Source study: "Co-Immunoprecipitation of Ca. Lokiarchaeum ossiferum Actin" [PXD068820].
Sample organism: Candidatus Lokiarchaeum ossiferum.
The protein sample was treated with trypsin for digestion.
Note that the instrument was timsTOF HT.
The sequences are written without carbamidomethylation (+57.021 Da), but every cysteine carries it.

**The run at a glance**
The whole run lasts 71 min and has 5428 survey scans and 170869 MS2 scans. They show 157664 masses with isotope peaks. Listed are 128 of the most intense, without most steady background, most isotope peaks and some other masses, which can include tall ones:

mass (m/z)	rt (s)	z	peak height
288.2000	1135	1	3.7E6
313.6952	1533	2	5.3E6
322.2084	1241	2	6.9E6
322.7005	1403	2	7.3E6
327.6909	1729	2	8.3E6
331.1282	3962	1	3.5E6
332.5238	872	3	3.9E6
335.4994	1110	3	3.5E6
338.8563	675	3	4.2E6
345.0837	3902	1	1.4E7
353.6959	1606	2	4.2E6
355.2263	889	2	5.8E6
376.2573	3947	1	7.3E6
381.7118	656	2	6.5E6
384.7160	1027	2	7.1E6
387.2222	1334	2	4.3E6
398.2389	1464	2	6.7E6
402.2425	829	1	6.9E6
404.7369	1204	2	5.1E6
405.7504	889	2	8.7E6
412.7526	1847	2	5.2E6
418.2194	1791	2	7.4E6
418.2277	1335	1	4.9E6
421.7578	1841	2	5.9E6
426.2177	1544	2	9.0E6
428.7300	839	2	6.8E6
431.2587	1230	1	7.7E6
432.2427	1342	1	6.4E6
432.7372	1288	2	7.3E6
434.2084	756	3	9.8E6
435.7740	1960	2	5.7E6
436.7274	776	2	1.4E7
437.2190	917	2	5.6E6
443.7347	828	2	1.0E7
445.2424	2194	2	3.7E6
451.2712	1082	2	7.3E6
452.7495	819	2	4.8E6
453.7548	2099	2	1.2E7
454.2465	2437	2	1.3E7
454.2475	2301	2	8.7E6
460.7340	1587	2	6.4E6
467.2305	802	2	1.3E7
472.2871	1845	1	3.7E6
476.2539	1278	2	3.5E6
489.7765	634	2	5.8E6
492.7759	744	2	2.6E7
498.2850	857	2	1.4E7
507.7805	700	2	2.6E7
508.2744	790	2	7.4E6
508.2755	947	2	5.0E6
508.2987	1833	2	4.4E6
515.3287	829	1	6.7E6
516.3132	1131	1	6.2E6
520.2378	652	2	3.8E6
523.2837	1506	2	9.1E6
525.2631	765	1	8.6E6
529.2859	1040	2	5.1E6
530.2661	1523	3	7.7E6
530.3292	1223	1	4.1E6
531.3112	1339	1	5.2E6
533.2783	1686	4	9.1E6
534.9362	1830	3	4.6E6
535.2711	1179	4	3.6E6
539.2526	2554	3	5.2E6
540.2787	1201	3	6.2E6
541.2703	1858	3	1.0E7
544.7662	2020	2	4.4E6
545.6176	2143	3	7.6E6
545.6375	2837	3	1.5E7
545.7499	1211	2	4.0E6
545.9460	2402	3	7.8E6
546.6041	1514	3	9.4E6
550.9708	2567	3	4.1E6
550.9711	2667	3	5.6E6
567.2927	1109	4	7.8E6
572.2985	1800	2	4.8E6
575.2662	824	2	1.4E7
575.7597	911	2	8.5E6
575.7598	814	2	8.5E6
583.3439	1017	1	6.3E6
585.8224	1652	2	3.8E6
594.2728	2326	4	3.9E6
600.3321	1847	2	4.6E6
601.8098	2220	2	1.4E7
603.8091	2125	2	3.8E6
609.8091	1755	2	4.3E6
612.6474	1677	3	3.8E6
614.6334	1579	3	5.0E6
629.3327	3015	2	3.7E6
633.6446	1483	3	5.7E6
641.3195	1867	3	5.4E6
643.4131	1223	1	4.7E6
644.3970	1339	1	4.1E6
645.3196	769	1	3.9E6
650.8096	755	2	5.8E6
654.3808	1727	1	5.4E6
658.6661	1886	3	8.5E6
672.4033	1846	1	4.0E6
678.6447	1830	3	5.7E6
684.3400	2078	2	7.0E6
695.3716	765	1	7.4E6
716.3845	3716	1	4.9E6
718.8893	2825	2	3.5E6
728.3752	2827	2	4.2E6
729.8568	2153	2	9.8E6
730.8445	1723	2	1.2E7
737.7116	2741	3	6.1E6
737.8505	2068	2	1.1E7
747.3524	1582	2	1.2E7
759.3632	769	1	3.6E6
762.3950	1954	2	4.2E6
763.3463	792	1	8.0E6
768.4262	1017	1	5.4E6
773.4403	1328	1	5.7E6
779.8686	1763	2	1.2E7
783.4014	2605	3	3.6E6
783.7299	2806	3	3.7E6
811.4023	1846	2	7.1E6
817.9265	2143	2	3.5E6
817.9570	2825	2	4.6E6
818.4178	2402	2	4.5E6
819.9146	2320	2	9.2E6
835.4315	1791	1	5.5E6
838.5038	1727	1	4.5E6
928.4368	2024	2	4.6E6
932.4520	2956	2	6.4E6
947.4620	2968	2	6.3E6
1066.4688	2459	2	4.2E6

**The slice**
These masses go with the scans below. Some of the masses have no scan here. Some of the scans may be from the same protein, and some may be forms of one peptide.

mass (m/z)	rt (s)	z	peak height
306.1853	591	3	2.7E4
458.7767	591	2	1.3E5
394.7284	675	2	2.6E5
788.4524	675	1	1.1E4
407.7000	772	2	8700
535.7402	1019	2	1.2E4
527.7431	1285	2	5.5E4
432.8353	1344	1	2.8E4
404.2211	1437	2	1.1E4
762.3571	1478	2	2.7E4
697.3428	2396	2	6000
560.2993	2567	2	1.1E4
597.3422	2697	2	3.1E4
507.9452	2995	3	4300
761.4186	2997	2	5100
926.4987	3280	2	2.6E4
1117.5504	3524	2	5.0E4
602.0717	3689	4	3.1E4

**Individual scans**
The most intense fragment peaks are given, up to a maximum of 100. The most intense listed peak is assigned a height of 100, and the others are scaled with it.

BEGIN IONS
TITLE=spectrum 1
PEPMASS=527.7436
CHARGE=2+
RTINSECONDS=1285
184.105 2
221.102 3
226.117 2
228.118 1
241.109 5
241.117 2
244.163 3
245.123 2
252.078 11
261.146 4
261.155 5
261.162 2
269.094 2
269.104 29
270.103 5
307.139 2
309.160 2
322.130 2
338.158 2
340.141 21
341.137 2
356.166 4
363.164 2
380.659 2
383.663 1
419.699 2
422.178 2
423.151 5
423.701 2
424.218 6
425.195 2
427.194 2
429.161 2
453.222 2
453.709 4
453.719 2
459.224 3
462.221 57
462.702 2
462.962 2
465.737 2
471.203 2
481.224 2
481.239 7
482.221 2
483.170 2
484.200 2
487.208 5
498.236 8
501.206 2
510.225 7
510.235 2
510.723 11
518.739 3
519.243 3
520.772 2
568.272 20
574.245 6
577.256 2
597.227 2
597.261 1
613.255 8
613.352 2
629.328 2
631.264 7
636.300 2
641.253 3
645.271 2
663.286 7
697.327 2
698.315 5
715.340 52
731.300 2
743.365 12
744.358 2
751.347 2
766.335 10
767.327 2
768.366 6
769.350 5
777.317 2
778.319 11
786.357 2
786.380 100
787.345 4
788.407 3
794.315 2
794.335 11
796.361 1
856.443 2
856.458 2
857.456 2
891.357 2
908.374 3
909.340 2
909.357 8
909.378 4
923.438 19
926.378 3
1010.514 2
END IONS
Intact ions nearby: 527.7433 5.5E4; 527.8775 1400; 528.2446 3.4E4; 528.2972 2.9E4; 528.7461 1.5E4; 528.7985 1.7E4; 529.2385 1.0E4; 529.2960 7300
Marked peaks: 241.109 is a2; 261.155 is y2; 269.104 is b2; 322.130 is b3-H2O; 340.141 is b3; 363.164 is int(AFSG); 424.218 is y3; 453.222 is y8-H2O++; 453.709 is y8-NH3++; 462.221 is y8++; 481.239 is y4; 487.208 is b4; 518.739 is prec-H2O++; 519.243 is prec-H2O++ isotope; 568.272 is y5; 574.245 is b5; 613.255 is b6-H2O; 631.264 is b6; 697.327 is y6-H2O; 698.315 is y6-NH3; 715.340 is y6; 766.335 is a7; 768.366 is y7-H2O; 769.350 is y7-NH3; 786.380 is y7; 794.335 is b7; 891.357 is b8-NH3; 908.374 is b8; 923.438 is y8
Best candidate: MHAFSGYNK [99%]

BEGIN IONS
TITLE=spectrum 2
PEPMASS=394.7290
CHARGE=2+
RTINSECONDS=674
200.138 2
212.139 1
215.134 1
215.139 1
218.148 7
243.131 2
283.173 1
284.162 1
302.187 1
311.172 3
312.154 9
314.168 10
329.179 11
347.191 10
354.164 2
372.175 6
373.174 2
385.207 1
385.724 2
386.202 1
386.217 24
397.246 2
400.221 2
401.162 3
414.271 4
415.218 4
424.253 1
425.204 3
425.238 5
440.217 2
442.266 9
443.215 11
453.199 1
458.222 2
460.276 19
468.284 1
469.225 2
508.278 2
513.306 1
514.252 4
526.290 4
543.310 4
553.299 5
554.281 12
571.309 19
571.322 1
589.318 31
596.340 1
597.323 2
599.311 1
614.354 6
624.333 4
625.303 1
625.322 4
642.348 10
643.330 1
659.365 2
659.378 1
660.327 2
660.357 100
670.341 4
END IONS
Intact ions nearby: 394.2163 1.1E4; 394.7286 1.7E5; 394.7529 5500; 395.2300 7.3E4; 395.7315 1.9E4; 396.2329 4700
Marked peaks: 200.138 is b2; 218.148 is y2; 311.172 is b3-H2O; 312.154 is b3-NH3; 329.179 is b3; 347.191 is y3; 354.164 is int(ELE-H2O); 372.175 is int(ELE); 385.724 is prec-H2O++; 386.217 is prec-NH3++; 414.271 is a4; 424.253 is b4-H2O; 425.238 is b4-NH3; 442.266 is b4; 443.215 is int(AELE); 460.276 is y4; 543.310 is a5; 553.299 is b5-H2O; 554.281 is b5-NH3; 571.309 is b5; 589.318 is y5; 614.354 is a6; 624.333 is b6-H2O; 625.322 is b6-NH3; 642.348 is b6; 643.330 is y6-NH3; 660.357 is y6
Best candidate: KAELEAK [99%]

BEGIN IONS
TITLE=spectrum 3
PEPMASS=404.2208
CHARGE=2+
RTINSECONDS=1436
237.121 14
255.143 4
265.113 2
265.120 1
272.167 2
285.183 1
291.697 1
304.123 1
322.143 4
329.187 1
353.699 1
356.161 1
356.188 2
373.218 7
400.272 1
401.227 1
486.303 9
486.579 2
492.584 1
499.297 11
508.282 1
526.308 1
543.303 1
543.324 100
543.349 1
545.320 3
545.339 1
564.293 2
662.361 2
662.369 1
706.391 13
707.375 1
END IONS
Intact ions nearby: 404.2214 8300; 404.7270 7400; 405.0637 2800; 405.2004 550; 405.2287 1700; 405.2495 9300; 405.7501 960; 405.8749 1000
Marked peaks: 237.121 is a2; 255.143 is y2-NH3; 265.120 is b2; 272.167 is y2; 304.123 is b3-H2O; 322.143 is b3; 353.699 is y6++; 356.188 is y3-NH3; 373.218 is y3; 486.303 is y4; 526.308 is y5-NH3; 543.324 is y5; 706.391 is y6
Best candidate: TYGITPR [99%]

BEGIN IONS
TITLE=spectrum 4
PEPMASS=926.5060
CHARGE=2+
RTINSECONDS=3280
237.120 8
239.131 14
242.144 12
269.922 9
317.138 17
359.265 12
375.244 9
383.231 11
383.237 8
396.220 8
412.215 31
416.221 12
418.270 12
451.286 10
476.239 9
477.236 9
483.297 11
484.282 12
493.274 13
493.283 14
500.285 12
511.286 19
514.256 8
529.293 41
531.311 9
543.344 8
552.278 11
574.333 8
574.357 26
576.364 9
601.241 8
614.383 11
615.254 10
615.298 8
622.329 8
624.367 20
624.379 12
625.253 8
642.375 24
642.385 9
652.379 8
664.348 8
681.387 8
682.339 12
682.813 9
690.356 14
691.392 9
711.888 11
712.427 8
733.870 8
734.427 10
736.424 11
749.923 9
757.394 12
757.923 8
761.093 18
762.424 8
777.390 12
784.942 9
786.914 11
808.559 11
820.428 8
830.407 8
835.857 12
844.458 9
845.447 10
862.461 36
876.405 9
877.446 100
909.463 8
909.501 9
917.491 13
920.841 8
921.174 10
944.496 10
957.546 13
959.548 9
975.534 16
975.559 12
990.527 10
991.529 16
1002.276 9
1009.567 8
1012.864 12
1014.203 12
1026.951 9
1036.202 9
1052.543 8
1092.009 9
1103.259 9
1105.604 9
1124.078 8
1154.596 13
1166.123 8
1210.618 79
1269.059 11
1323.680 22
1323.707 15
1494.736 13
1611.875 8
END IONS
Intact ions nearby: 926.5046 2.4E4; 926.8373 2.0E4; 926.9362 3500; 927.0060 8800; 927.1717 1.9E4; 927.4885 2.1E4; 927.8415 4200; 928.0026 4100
Marked peaks: 359.265 is y3; 412.215 is b4-H2O; 511.286 is b5-H2O; 529.293 is b5; 574.357 is y5; 624.367 is b6-H2O; 642.385 is b6; 681.387 is b7-H2O; 711.888 is y13++; 762.424 is y14++; 820.428 is y7; 844.458 is b8-H2O; 845.447 is b8-NH3; 862.461 is b8; 877.446 is y8; 917.491 is prec-H2O++; 957.546 is b9-H2O; 975.559 is b9; 990.527 is y9; 1210.618 is y11; 1323.707 is y12
Best candidate: LQSTVIGYLGMDNTVIK [75%]; something unlisted [25%]

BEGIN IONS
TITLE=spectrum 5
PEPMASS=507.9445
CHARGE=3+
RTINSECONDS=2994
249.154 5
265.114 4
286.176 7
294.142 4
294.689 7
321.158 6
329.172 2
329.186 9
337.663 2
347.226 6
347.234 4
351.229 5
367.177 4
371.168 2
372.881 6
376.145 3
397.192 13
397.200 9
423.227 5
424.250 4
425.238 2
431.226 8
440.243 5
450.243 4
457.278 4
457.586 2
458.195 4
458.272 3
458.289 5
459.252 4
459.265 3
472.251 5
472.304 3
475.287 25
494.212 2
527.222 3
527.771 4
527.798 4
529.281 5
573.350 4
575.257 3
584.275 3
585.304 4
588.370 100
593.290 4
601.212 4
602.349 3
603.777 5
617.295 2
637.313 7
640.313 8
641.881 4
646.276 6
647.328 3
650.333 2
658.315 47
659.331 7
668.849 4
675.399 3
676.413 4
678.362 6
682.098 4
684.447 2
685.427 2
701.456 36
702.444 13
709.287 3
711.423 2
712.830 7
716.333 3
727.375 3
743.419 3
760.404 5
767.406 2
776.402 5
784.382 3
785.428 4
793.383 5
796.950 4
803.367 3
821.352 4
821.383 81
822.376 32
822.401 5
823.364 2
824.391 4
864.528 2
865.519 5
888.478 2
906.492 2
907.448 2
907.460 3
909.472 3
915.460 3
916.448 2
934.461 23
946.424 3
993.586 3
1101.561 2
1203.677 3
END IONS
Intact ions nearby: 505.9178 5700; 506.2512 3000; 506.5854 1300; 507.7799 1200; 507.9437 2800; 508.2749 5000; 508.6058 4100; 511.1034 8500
Marked peaks: 286.176 is y5-NH3++; 294.689 is y5++; 347.226 is y3; 351.229 is y6++; 424.250 is y7-NH3++; 457.278 is y4-H2O; 472.251 is int(DRLS); 475.287 is y4; 529.281 is b5; 588.370 is y5; 640.313 is b6-H2O; 658.315 is b6; 675.399 is y11++; 701.456 is y6; 793.383 is a7; 803.367 is b7-H2O; 821.383 is b7; 864.528 is y7; 916.448 is b8-H2O; 934.461 is b8
Best candidate: GDRLSEYIIQSLK [99%]

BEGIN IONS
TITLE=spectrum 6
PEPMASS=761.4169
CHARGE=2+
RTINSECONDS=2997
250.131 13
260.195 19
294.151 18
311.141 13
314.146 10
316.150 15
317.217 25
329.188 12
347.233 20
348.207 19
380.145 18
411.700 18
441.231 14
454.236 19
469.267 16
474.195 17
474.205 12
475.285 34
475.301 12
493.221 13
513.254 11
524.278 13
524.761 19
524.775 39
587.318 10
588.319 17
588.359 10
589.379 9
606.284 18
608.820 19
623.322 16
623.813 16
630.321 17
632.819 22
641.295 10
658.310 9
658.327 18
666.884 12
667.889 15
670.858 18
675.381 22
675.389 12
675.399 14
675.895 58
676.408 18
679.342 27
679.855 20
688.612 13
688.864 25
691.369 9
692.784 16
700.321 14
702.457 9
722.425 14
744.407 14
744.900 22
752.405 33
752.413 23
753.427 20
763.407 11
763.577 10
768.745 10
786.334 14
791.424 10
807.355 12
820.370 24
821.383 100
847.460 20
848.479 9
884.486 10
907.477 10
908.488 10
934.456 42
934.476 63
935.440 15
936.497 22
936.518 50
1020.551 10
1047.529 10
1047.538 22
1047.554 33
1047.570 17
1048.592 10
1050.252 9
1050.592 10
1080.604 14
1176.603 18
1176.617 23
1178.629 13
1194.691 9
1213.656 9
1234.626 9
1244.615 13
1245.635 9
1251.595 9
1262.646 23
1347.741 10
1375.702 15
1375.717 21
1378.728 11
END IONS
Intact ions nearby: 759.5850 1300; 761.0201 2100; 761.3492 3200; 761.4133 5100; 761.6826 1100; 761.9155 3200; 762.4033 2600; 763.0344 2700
The same neutral mass as scan 5, in a different charge state and at about the same time. Recurring here: scan 5's b6, b7, b8, y3, y4 and y11++.
Marked peaks: 260.195 is y2; 311.141 is b3-H2O; 347.233 is y3; 380.145 is int(SEY); 475.285 is y4; 524.278 is b9++; 623.322 is b11-NH3++; 630.321 is a6; 641.295 is b6-NH3; 658.310 is b6; 666.884 is y11-NH3++; 675.389 is y11++; 679.855 is b12-NH3++; 752.413 is prec-H2O++; 821.383 is b7; 934.456 is b8; 1047.554 is b9; 1080.604 is y9; 1244.615 is b11-H2O; 1245.635 is b11-NH3; 1262.646 is b11; 1375.717 is b12
Best candidate: GDRLSEYIIQSLK [99%]

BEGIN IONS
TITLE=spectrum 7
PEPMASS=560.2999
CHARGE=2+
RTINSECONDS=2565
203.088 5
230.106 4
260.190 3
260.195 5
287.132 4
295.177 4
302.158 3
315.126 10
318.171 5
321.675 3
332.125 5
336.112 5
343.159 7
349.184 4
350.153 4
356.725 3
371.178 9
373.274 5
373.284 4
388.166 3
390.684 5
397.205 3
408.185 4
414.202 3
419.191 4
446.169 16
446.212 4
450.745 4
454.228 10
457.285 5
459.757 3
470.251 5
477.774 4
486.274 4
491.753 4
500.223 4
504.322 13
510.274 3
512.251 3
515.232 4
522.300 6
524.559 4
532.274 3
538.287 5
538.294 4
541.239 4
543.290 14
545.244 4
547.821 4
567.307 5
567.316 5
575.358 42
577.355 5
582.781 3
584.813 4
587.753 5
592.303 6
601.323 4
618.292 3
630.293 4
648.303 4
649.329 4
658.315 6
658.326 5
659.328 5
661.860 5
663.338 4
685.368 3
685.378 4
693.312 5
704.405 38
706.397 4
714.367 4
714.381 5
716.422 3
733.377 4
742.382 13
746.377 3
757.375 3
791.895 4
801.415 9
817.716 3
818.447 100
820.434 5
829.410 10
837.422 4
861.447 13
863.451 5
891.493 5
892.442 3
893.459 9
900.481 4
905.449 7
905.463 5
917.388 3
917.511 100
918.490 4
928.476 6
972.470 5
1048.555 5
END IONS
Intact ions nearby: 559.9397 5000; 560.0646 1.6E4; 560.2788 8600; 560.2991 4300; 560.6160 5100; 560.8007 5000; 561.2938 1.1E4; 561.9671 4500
Marked peaks: 203.088 is b2; 260.195 is y2; 302.158 is b3; 373.284 is y3; 414.202 is int(VNEA); 446.169 is int(NEAM); 450.745 is y8-NH3++; 504.322 is y4; 545.244 is b5; 575.358 is y5; 704.405 is y6; 801.415 is y7-NH3; 818.447 is y7; 900.481 is y8-NH3; 917.511 is y8; 1048.555 is y9
Best candidate: AMVNEAMLLK [99%]

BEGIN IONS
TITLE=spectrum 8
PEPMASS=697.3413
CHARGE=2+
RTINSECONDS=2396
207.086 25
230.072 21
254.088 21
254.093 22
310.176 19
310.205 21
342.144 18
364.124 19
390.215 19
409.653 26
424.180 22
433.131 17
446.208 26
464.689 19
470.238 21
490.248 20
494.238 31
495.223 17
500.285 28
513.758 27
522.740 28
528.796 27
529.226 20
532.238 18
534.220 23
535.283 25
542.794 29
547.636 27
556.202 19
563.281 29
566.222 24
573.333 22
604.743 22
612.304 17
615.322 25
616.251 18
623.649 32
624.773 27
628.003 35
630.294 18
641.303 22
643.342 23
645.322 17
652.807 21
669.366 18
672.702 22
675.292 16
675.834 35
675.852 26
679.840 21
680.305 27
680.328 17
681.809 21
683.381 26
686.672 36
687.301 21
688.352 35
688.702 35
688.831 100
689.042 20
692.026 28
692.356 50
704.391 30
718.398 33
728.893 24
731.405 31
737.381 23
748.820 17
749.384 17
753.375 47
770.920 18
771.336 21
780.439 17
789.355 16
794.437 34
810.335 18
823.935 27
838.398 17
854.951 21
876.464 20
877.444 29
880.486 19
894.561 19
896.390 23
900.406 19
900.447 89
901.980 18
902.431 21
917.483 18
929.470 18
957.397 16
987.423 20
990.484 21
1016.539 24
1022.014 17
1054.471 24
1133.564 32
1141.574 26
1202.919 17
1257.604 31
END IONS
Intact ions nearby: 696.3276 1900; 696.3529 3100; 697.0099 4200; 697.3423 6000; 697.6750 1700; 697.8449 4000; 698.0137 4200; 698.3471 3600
Marked peaks: 310.176 is y2; 364.124 is b3-NH3; 494.238 is b4; 641.303 is b5; 688.831 is prec-NH3++; 753.375 is y6; 900.447 is y7; 1141.574 is y9
Best candidate: HDQIFSLENYK [90%]

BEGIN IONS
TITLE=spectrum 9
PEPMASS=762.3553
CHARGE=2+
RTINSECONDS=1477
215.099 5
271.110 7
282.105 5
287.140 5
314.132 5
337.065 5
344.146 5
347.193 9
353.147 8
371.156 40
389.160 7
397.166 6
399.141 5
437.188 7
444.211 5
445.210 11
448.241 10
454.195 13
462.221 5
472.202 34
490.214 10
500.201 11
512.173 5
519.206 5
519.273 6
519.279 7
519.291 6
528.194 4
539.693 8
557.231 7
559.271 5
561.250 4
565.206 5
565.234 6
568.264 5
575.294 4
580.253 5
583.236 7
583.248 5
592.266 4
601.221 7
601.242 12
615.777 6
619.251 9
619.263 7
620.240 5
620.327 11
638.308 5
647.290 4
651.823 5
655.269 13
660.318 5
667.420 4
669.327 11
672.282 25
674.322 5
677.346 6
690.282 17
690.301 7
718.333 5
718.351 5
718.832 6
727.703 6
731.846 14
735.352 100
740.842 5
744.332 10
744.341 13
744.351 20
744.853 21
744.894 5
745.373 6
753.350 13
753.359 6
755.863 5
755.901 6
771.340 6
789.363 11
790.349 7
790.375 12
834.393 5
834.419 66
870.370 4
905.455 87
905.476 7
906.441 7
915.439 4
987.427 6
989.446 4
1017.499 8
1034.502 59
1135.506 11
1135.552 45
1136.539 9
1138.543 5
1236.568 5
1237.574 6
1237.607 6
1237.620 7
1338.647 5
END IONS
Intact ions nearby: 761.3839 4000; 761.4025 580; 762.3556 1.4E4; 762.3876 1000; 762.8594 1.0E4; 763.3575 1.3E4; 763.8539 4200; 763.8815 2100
Marked peaks: 347.193 is y3; 371.156 is b4-H2O; 389.160 is b4; 448.241 is y4; 462.221 is a5; 472.202 is b5-H2O; 490.214 is b5; 519.279 is y5; 559.271 is y11-H2O++; 601.242 is b6-H2O; 619.263 is b6; 620.327 is y6; 660.318 is y13-H2O++; 669.327 is y13++; 672.282 is b7-H2O; 690.301 is b7; 718.333 is y7-NH3; 735.352 is y7; 753.350 is prec-H2O++; 771.340 is b8-H2O; 789.363 is b8; 834.419 is y8; 905.455 is y9; 987.427 is b10-H2O; 1034.502 is y10; 1135.552 is y11
Best candidate: GETTTEAVDTATAEK [75%]; something unlisted [25%]

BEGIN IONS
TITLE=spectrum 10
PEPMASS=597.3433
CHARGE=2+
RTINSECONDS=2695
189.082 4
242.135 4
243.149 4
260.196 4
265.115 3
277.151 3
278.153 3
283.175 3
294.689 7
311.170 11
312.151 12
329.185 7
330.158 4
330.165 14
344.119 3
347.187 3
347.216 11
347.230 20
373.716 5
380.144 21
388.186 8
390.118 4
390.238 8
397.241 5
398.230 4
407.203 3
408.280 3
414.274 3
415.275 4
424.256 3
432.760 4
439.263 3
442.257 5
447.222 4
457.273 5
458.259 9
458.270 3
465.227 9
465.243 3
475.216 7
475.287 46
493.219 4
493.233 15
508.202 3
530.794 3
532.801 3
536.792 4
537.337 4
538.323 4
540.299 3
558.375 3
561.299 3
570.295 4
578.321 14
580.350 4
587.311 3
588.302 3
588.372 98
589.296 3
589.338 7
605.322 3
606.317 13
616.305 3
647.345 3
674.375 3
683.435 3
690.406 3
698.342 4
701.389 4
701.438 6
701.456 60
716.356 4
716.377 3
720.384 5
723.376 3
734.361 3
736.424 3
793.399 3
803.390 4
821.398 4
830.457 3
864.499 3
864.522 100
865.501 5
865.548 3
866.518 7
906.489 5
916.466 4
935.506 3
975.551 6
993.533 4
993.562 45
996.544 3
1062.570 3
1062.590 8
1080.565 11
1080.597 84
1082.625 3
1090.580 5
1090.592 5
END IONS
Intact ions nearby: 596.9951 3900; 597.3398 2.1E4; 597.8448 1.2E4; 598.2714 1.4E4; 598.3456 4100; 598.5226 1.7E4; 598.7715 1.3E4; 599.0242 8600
Compared with scan 5, the neutral mass is about 328.14 Da lighter. Recurring here: that scan's y3, y4, y5, y5++, y6 and y7. Moved by the same mass: scan 5's b7 to 493.233 (b4 here), b8 to 606.317 (b5 here).
Marked peaks: 260.196 is y2; 294.689 is y5++; 311.170 is int(IQS-H2O); 312.151 is b3-H2O; 329.185 is int(IQS); 330.165 is b3; 347.230 is y3; 380.144 is int(SEY); 390.238 is int(YII); 424.256 is y7-NH3++; 432.760 is y7++; 457.273 is y4-H2O; 458.259 is y4-NH3; 475.216 is b4-H2O; 475.287 is y4; 493.233 is b4; 578.321 is a5; 588.302 is b5-H2O; 588.372 is y5; 606.317 is b5; 683.435 is y6-H2O; 701.389 is b6-H2O; 701.456 is y6; 864.522 is y7; 916.466 is b8-H2O; 975.551 is y8-H2O; 993.562 is y8; 1062.590 is y9-H2O; 1080.597 is y9
Best candidate: LSEYIIQSLK [99%]

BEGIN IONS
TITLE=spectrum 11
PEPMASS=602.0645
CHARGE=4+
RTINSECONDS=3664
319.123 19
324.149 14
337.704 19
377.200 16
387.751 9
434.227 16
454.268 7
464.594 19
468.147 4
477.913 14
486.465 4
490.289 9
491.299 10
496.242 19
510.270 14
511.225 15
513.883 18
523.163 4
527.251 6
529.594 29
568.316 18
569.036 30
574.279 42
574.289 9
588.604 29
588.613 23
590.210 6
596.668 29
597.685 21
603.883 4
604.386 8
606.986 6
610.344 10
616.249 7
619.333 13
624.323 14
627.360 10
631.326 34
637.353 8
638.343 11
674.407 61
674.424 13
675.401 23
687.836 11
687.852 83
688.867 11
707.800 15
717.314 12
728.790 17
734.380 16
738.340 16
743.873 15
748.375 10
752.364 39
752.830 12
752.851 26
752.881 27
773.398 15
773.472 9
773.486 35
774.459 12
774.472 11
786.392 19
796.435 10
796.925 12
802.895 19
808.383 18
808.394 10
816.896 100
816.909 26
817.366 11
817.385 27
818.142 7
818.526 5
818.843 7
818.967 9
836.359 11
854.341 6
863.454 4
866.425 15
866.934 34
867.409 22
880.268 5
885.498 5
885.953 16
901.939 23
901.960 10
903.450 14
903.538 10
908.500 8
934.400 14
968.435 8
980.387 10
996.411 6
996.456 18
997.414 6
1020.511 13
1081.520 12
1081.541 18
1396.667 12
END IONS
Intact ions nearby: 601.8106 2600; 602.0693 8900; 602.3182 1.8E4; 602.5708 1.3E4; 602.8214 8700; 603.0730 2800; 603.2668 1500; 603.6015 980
Marked peaks: 324.149 is b2; 337.704 is y6++; 377.200 is y3; 490.289 is y4; 574.289 is b9++; 619.333 is b5-H2O; 637.353 is b5; 674.407 is y6; 687.852 is b11++; 743.873 is b12-NH3++; 752.364 is b12++; 773.472 is y7; 808.383 is b13-NH3++; 816.896 is b13++; 863.454 is b7-H2O; 866.425 is b14++; 885.498 is y8-NH3; 901.939 is b15++
Best candidate: WHVTIPFHEINEEVALLETK [99%]

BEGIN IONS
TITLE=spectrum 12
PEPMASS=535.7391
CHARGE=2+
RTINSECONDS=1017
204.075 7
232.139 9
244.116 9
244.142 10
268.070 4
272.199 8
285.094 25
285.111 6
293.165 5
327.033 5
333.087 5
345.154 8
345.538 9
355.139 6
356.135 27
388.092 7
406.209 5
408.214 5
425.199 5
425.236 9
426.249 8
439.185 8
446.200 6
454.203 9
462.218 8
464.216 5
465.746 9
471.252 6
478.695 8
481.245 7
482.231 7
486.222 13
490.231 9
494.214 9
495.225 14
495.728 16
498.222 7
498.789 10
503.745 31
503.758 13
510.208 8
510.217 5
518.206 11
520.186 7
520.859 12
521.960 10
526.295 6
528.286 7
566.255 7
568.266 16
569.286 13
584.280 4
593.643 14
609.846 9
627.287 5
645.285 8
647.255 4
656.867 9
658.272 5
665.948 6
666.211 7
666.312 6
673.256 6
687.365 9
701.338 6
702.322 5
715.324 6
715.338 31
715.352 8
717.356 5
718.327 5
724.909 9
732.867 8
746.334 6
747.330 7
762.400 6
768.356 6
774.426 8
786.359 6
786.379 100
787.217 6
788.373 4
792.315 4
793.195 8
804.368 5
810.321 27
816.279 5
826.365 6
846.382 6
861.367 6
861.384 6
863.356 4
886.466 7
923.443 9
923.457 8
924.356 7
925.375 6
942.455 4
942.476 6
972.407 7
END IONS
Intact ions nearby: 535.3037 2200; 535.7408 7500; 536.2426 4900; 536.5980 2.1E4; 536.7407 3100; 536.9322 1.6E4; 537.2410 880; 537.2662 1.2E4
Compared with scan 1, this peptide measures about 15.99 Da heavier. Shared peaks include scan 1's y4, y5, y6, y7, y8 and y8++. Moved by the same mass: scan 1's b2 to 285.094, b3 to 356.135, b6 to 647.255, b7 to 810.321, b8 to 924.356.
Marked peaks: 285.094 is b2; 356.135 is b3; 406.209 is y3-H2O; 462.218 is y8++; 464.216 is y4-NH3; 481.245 is y4; 568.266 is y5; 647.255 is b6; 715.338 is y6; 768.356 is y7-H2O; 786.379 is y7; 792.315 is b7-H2O; 810.321 is b7; 923.443 is y8; 924.356 is b8
Best candidate: M(ox)HAFSGYNK [99%]

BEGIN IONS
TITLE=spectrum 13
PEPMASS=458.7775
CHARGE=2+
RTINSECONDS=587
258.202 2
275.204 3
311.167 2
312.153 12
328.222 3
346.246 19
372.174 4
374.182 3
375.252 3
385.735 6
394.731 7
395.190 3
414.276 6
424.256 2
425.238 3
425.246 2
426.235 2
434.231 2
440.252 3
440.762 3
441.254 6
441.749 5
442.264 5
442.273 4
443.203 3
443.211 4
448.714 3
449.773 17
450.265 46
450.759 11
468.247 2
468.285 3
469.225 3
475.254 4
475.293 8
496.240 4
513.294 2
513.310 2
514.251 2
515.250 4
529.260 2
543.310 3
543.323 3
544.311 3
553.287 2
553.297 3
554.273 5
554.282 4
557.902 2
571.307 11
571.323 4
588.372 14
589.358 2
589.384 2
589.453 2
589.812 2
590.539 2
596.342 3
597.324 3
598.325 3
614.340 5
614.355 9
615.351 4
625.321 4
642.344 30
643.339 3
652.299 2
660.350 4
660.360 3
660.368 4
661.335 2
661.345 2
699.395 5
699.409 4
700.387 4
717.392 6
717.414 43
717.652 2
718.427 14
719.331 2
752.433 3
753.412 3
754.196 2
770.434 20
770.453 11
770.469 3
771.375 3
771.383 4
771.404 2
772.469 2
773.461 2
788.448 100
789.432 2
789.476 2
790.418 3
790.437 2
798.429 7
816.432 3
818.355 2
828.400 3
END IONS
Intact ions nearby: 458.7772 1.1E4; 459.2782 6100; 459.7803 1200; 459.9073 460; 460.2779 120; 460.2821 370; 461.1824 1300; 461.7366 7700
Relative to scan 2, this peptide measures about 128.10 Da heavier. Recurring here: scan 2's b4, b5 and b6. Shifted by that mass: that scan's y2 to 346.246 (y3 here), y3 to 475.293 (y4 here), y4 to 588.372 (y5 here), y5 to 717.414 (y6 here), y6 to 788.448 (y7 here).
Marked peaks: 275.204 is y2; 311.167 is b3-H2O; 312.153 is b3-NH3; 346.246 is y3; 372.174 is int(ELE); 394.731 is y7++; 424.256 is b4-H2O; 425.238 is b4-NH3; 442.264 is b4; 443.211 is int(AELE); 449.773 is prec-H2O++; 450.265 is prec-NH3++; 475.293 is y4; 543.310 is a5; 553.297 is b5-H2O; 554.282 is b5-NH3; 571.307 is b5; 588.372 is y5; 625.321 is b6-NH3; 642.344 is b6; 699.409 is y6-H2O; 700.387 is y6-NH3; 717.414 is y6; 752.433 is b7-H2O; 753.412 is b7-NH3; 770.434 is b7; 788.448 is y7
Best candidate: KAELEAKK [99%]

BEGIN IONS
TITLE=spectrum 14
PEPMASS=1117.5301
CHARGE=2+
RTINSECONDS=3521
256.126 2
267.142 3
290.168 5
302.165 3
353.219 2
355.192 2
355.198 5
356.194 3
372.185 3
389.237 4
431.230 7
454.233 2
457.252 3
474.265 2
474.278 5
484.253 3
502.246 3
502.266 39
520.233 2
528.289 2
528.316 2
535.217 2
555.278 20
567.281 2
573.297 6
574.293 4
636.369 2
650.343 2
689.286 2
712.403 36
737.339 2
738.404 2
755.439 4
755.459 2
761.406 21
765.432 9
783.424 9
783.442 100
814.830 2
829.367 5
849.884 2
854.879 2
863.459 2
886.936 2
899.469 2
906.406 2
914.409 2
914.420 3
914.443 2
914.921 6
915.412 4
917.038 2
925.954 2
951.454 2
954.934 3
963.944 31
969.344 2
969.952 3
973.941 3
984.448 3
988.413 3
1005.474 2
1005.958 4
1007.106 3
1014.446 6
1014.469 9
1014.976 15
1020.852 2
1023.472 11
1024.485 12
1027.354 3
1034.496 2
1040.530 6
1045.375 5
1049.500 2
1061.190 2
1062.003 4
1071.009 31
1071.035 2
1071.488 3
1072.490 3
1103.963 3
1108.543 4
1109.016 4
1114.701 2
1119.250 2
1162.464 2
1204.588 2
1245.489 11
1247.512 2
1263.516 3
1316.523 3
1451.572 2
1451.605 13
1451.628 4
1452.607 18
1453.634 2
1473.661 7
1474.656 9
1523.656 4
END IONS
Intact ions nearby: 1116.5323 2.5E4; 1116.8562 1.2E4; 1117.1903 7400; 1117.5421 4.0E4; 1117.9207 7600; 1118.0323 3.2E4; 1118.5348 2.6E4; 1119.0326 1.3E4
Marked peaks: 256.126 is b3; 290.168 is y3; 355.198 is b4; 389.237 is y4; 431.230 is int(PSVF); 484.253 is b5-H2O; 502.266 is b5; 712.403 is b7; 761.406 is y8; 765.432 is b8-H2O; 783.442 is b8; 1034.496 is y11; 1040.530 is b10; 1108.543 is prec-H2O++; 1109.016 is prec-NH3++; 1451.605 is y14; 1452.607 is y14 isotope; 1473.661 is b14; 1474.656 is b14 isotope
Best candidate: APSVFPLAPCCGDTPSSTVTLG [90%]

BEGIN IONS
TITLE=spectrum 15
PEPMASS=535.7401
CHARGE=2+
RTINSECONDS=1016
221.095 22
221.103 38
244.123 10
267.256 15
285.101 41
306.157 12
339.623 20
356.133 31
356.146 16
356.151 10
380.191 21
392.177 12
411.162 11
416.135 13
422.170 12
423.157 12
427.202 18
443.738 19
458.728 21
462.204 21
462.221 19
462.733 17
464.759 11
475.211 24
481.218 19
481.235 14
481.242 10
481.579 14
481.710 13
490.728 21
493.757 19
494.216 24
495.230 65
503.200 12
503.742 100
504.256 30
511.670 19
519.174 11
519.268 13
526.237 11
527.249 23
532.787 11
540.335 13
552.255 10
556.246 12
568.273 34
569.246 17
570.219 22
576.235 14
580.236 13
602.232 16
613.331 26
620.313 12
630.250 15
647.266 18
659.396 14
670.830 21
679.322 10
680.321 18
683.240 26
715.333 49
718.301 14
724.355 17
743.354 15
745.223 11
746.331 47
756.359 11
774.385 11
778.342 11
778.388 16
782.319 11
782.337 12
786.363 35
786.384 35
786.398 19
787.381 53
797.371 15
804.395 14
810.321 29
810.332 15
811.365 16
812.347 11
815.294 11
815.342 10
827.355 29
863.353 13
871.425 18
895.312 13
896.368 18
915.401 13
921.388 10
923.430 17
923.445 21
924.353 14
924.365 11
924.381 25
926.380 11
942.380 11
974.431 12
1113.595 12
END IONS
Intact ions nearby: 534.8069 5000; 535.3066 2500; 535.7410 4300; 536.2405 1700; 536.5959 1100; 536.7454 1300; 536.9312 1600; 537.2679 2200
Same precursor as scan 12 and at about the same time. The peaks in common include scan 12's b7, b8, y4, y5, y6, y7, y8 and y8++.
Marked peaks: 221.103 is b2-CH4SO; 285.101 is b2; 356.133 is b3; 462.221 is y8++; 475.211 is a4; 481.242 is y4; 503.200 is b4; 503.742 is prec-CH4SO++; 526.237 is b5-CH4SO; 568.273 is y5; 647.266 is b6; 715.333 is y6; 786.384 is y7; 810.321 is b7; 896.368 is a8; 923.430 is y8; 924.365 is b8
Best candidate: M(ox)HAFSGYNK [99%]

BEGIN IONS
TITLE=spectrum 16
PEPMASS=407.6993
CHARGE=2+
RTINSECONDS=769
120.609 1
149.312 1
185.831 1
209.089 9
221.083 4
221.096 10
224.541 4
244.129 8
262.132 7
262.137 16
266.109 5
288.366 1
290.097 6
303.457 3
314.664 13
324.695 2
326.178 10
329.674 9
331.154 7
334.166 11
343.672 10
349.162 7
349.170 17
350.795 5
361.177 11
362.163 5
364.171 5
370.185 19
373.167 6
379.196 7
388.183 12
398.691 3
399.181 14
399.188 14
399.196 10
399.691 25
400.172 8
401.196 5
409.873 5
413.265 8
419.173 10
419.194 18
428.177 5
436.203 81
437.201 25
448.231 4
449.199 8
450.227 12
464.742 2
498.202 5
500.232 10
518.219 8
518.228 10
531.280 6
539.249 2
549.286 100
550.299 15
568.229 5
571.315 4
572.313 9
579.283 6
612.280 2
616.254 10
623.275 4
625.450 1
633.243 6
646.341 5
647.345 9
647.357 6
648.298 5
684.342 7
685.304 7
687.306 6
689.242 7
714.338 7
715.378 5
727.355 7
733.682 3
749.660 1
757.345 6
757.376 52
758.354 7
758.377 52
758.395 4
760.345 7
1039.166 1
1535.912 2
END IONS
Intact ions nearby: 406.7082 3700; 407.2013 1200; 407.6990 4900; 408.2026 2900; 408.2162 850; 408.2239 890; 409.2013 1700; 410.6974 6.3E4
Marked peaks: 209.089 is int(Q(-nh3)P); 244.129 is y2-H2O; 262.137 is y2; 266.109 is b3; 290.097 is int(SSD); 314.664 is y6-H2O++; 349.170 is y3; 370.185 is y7-H2O++; 379.196 is b4; 398.691 is prec-H2O++; 399.188 is prec-NH3++; 419.173 is y4-NH3; 436.203 is y4; 449.199 is b5-NH3; 500.232 is int(PLSSD); 531.280 is y5-H2O; 549.286 is y5; 646.341 is y6; 757.376 is y7
Best candidate: GQ(-nh3)PLSSDK [70%]; something unlisted [30%]

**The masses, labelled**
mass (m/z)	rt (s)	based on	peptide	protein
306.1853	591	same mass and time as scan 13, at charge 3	KAELEAKK	Uncharacterized protein (A0ABY6HXX8)
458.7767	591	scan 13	KAELEAKK	Uncharacterized protein (A0ABY6HXX8)
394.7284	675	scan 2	KAELEAK	Uncharacterized protein (A0ABY6HXX8)
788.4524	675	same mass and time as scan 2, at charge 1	KAELEAK	Uncharacterized protein (A0ABY6HXX8)
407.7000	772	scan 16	GQ(-nh3)PLSSDK (uncertain)	-
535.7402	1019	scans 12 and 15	M(ox)HAFSGYNK	Uncharacterized protein (A0ABY6HXX8)
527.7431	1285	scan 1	MHAFSGYNK	Uncharacterized protein (A0ABY6HXX8)
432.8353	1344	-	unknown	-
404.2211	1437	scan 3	TYGITPR	Acetate--CoA ligase [ADP-forming] II subunit alpha (A0ABY6HWH2)
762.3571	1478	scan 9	GETTTEAVDTATAEK (uncertain)	-
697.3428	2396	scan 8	HDQIFSLENYK	Phosphoglucomutase/phosphomannomutase (A0ABY6I0Y3)
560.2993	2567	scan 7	AMVNEAMLLK	Acetate--CoA ligase [ADP-forming] II subunit alpha (A0ABY6HWH2)
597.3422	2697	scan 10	LSEYIIQSLK	Uncharacterized protein (A0ABY6HXX8)
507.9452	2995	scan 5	GDRLSEYIIQSLK	Uncharacterized protein (A0ABY6HXX8)
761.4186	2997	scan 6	GDRLSEYIIQSLK	Uncharacterized protein (A0ABY6HXX8)
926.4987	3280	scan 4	LQSTVIGYLGMDNTVIK (uncertain)	-
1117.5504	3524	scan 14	APSVFPLAPCCGDTPSSTVTLG	-
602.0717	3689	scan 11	WHVTIPFHEINEEVALLETK	Uncharacterized protein (A0ABY6HXX8)

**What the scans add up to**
- Scans 1, 2, 5, 6, 10, 11, 12, 13 and 15: 6 peptides of Uncharacterized protein (NEF87_004662, A0ABY6HXX8). These scans cover residues 35-42 and 264-305 of its 431 residues.
- Scans 3 and 7: 2 peptides of Acetate--CoA ligase [ADP-forming] II subunit alpha (NEF87_004163, A0ABY6HWH2). These scans cover residues 49-55 and 201-210 of its 487 residues.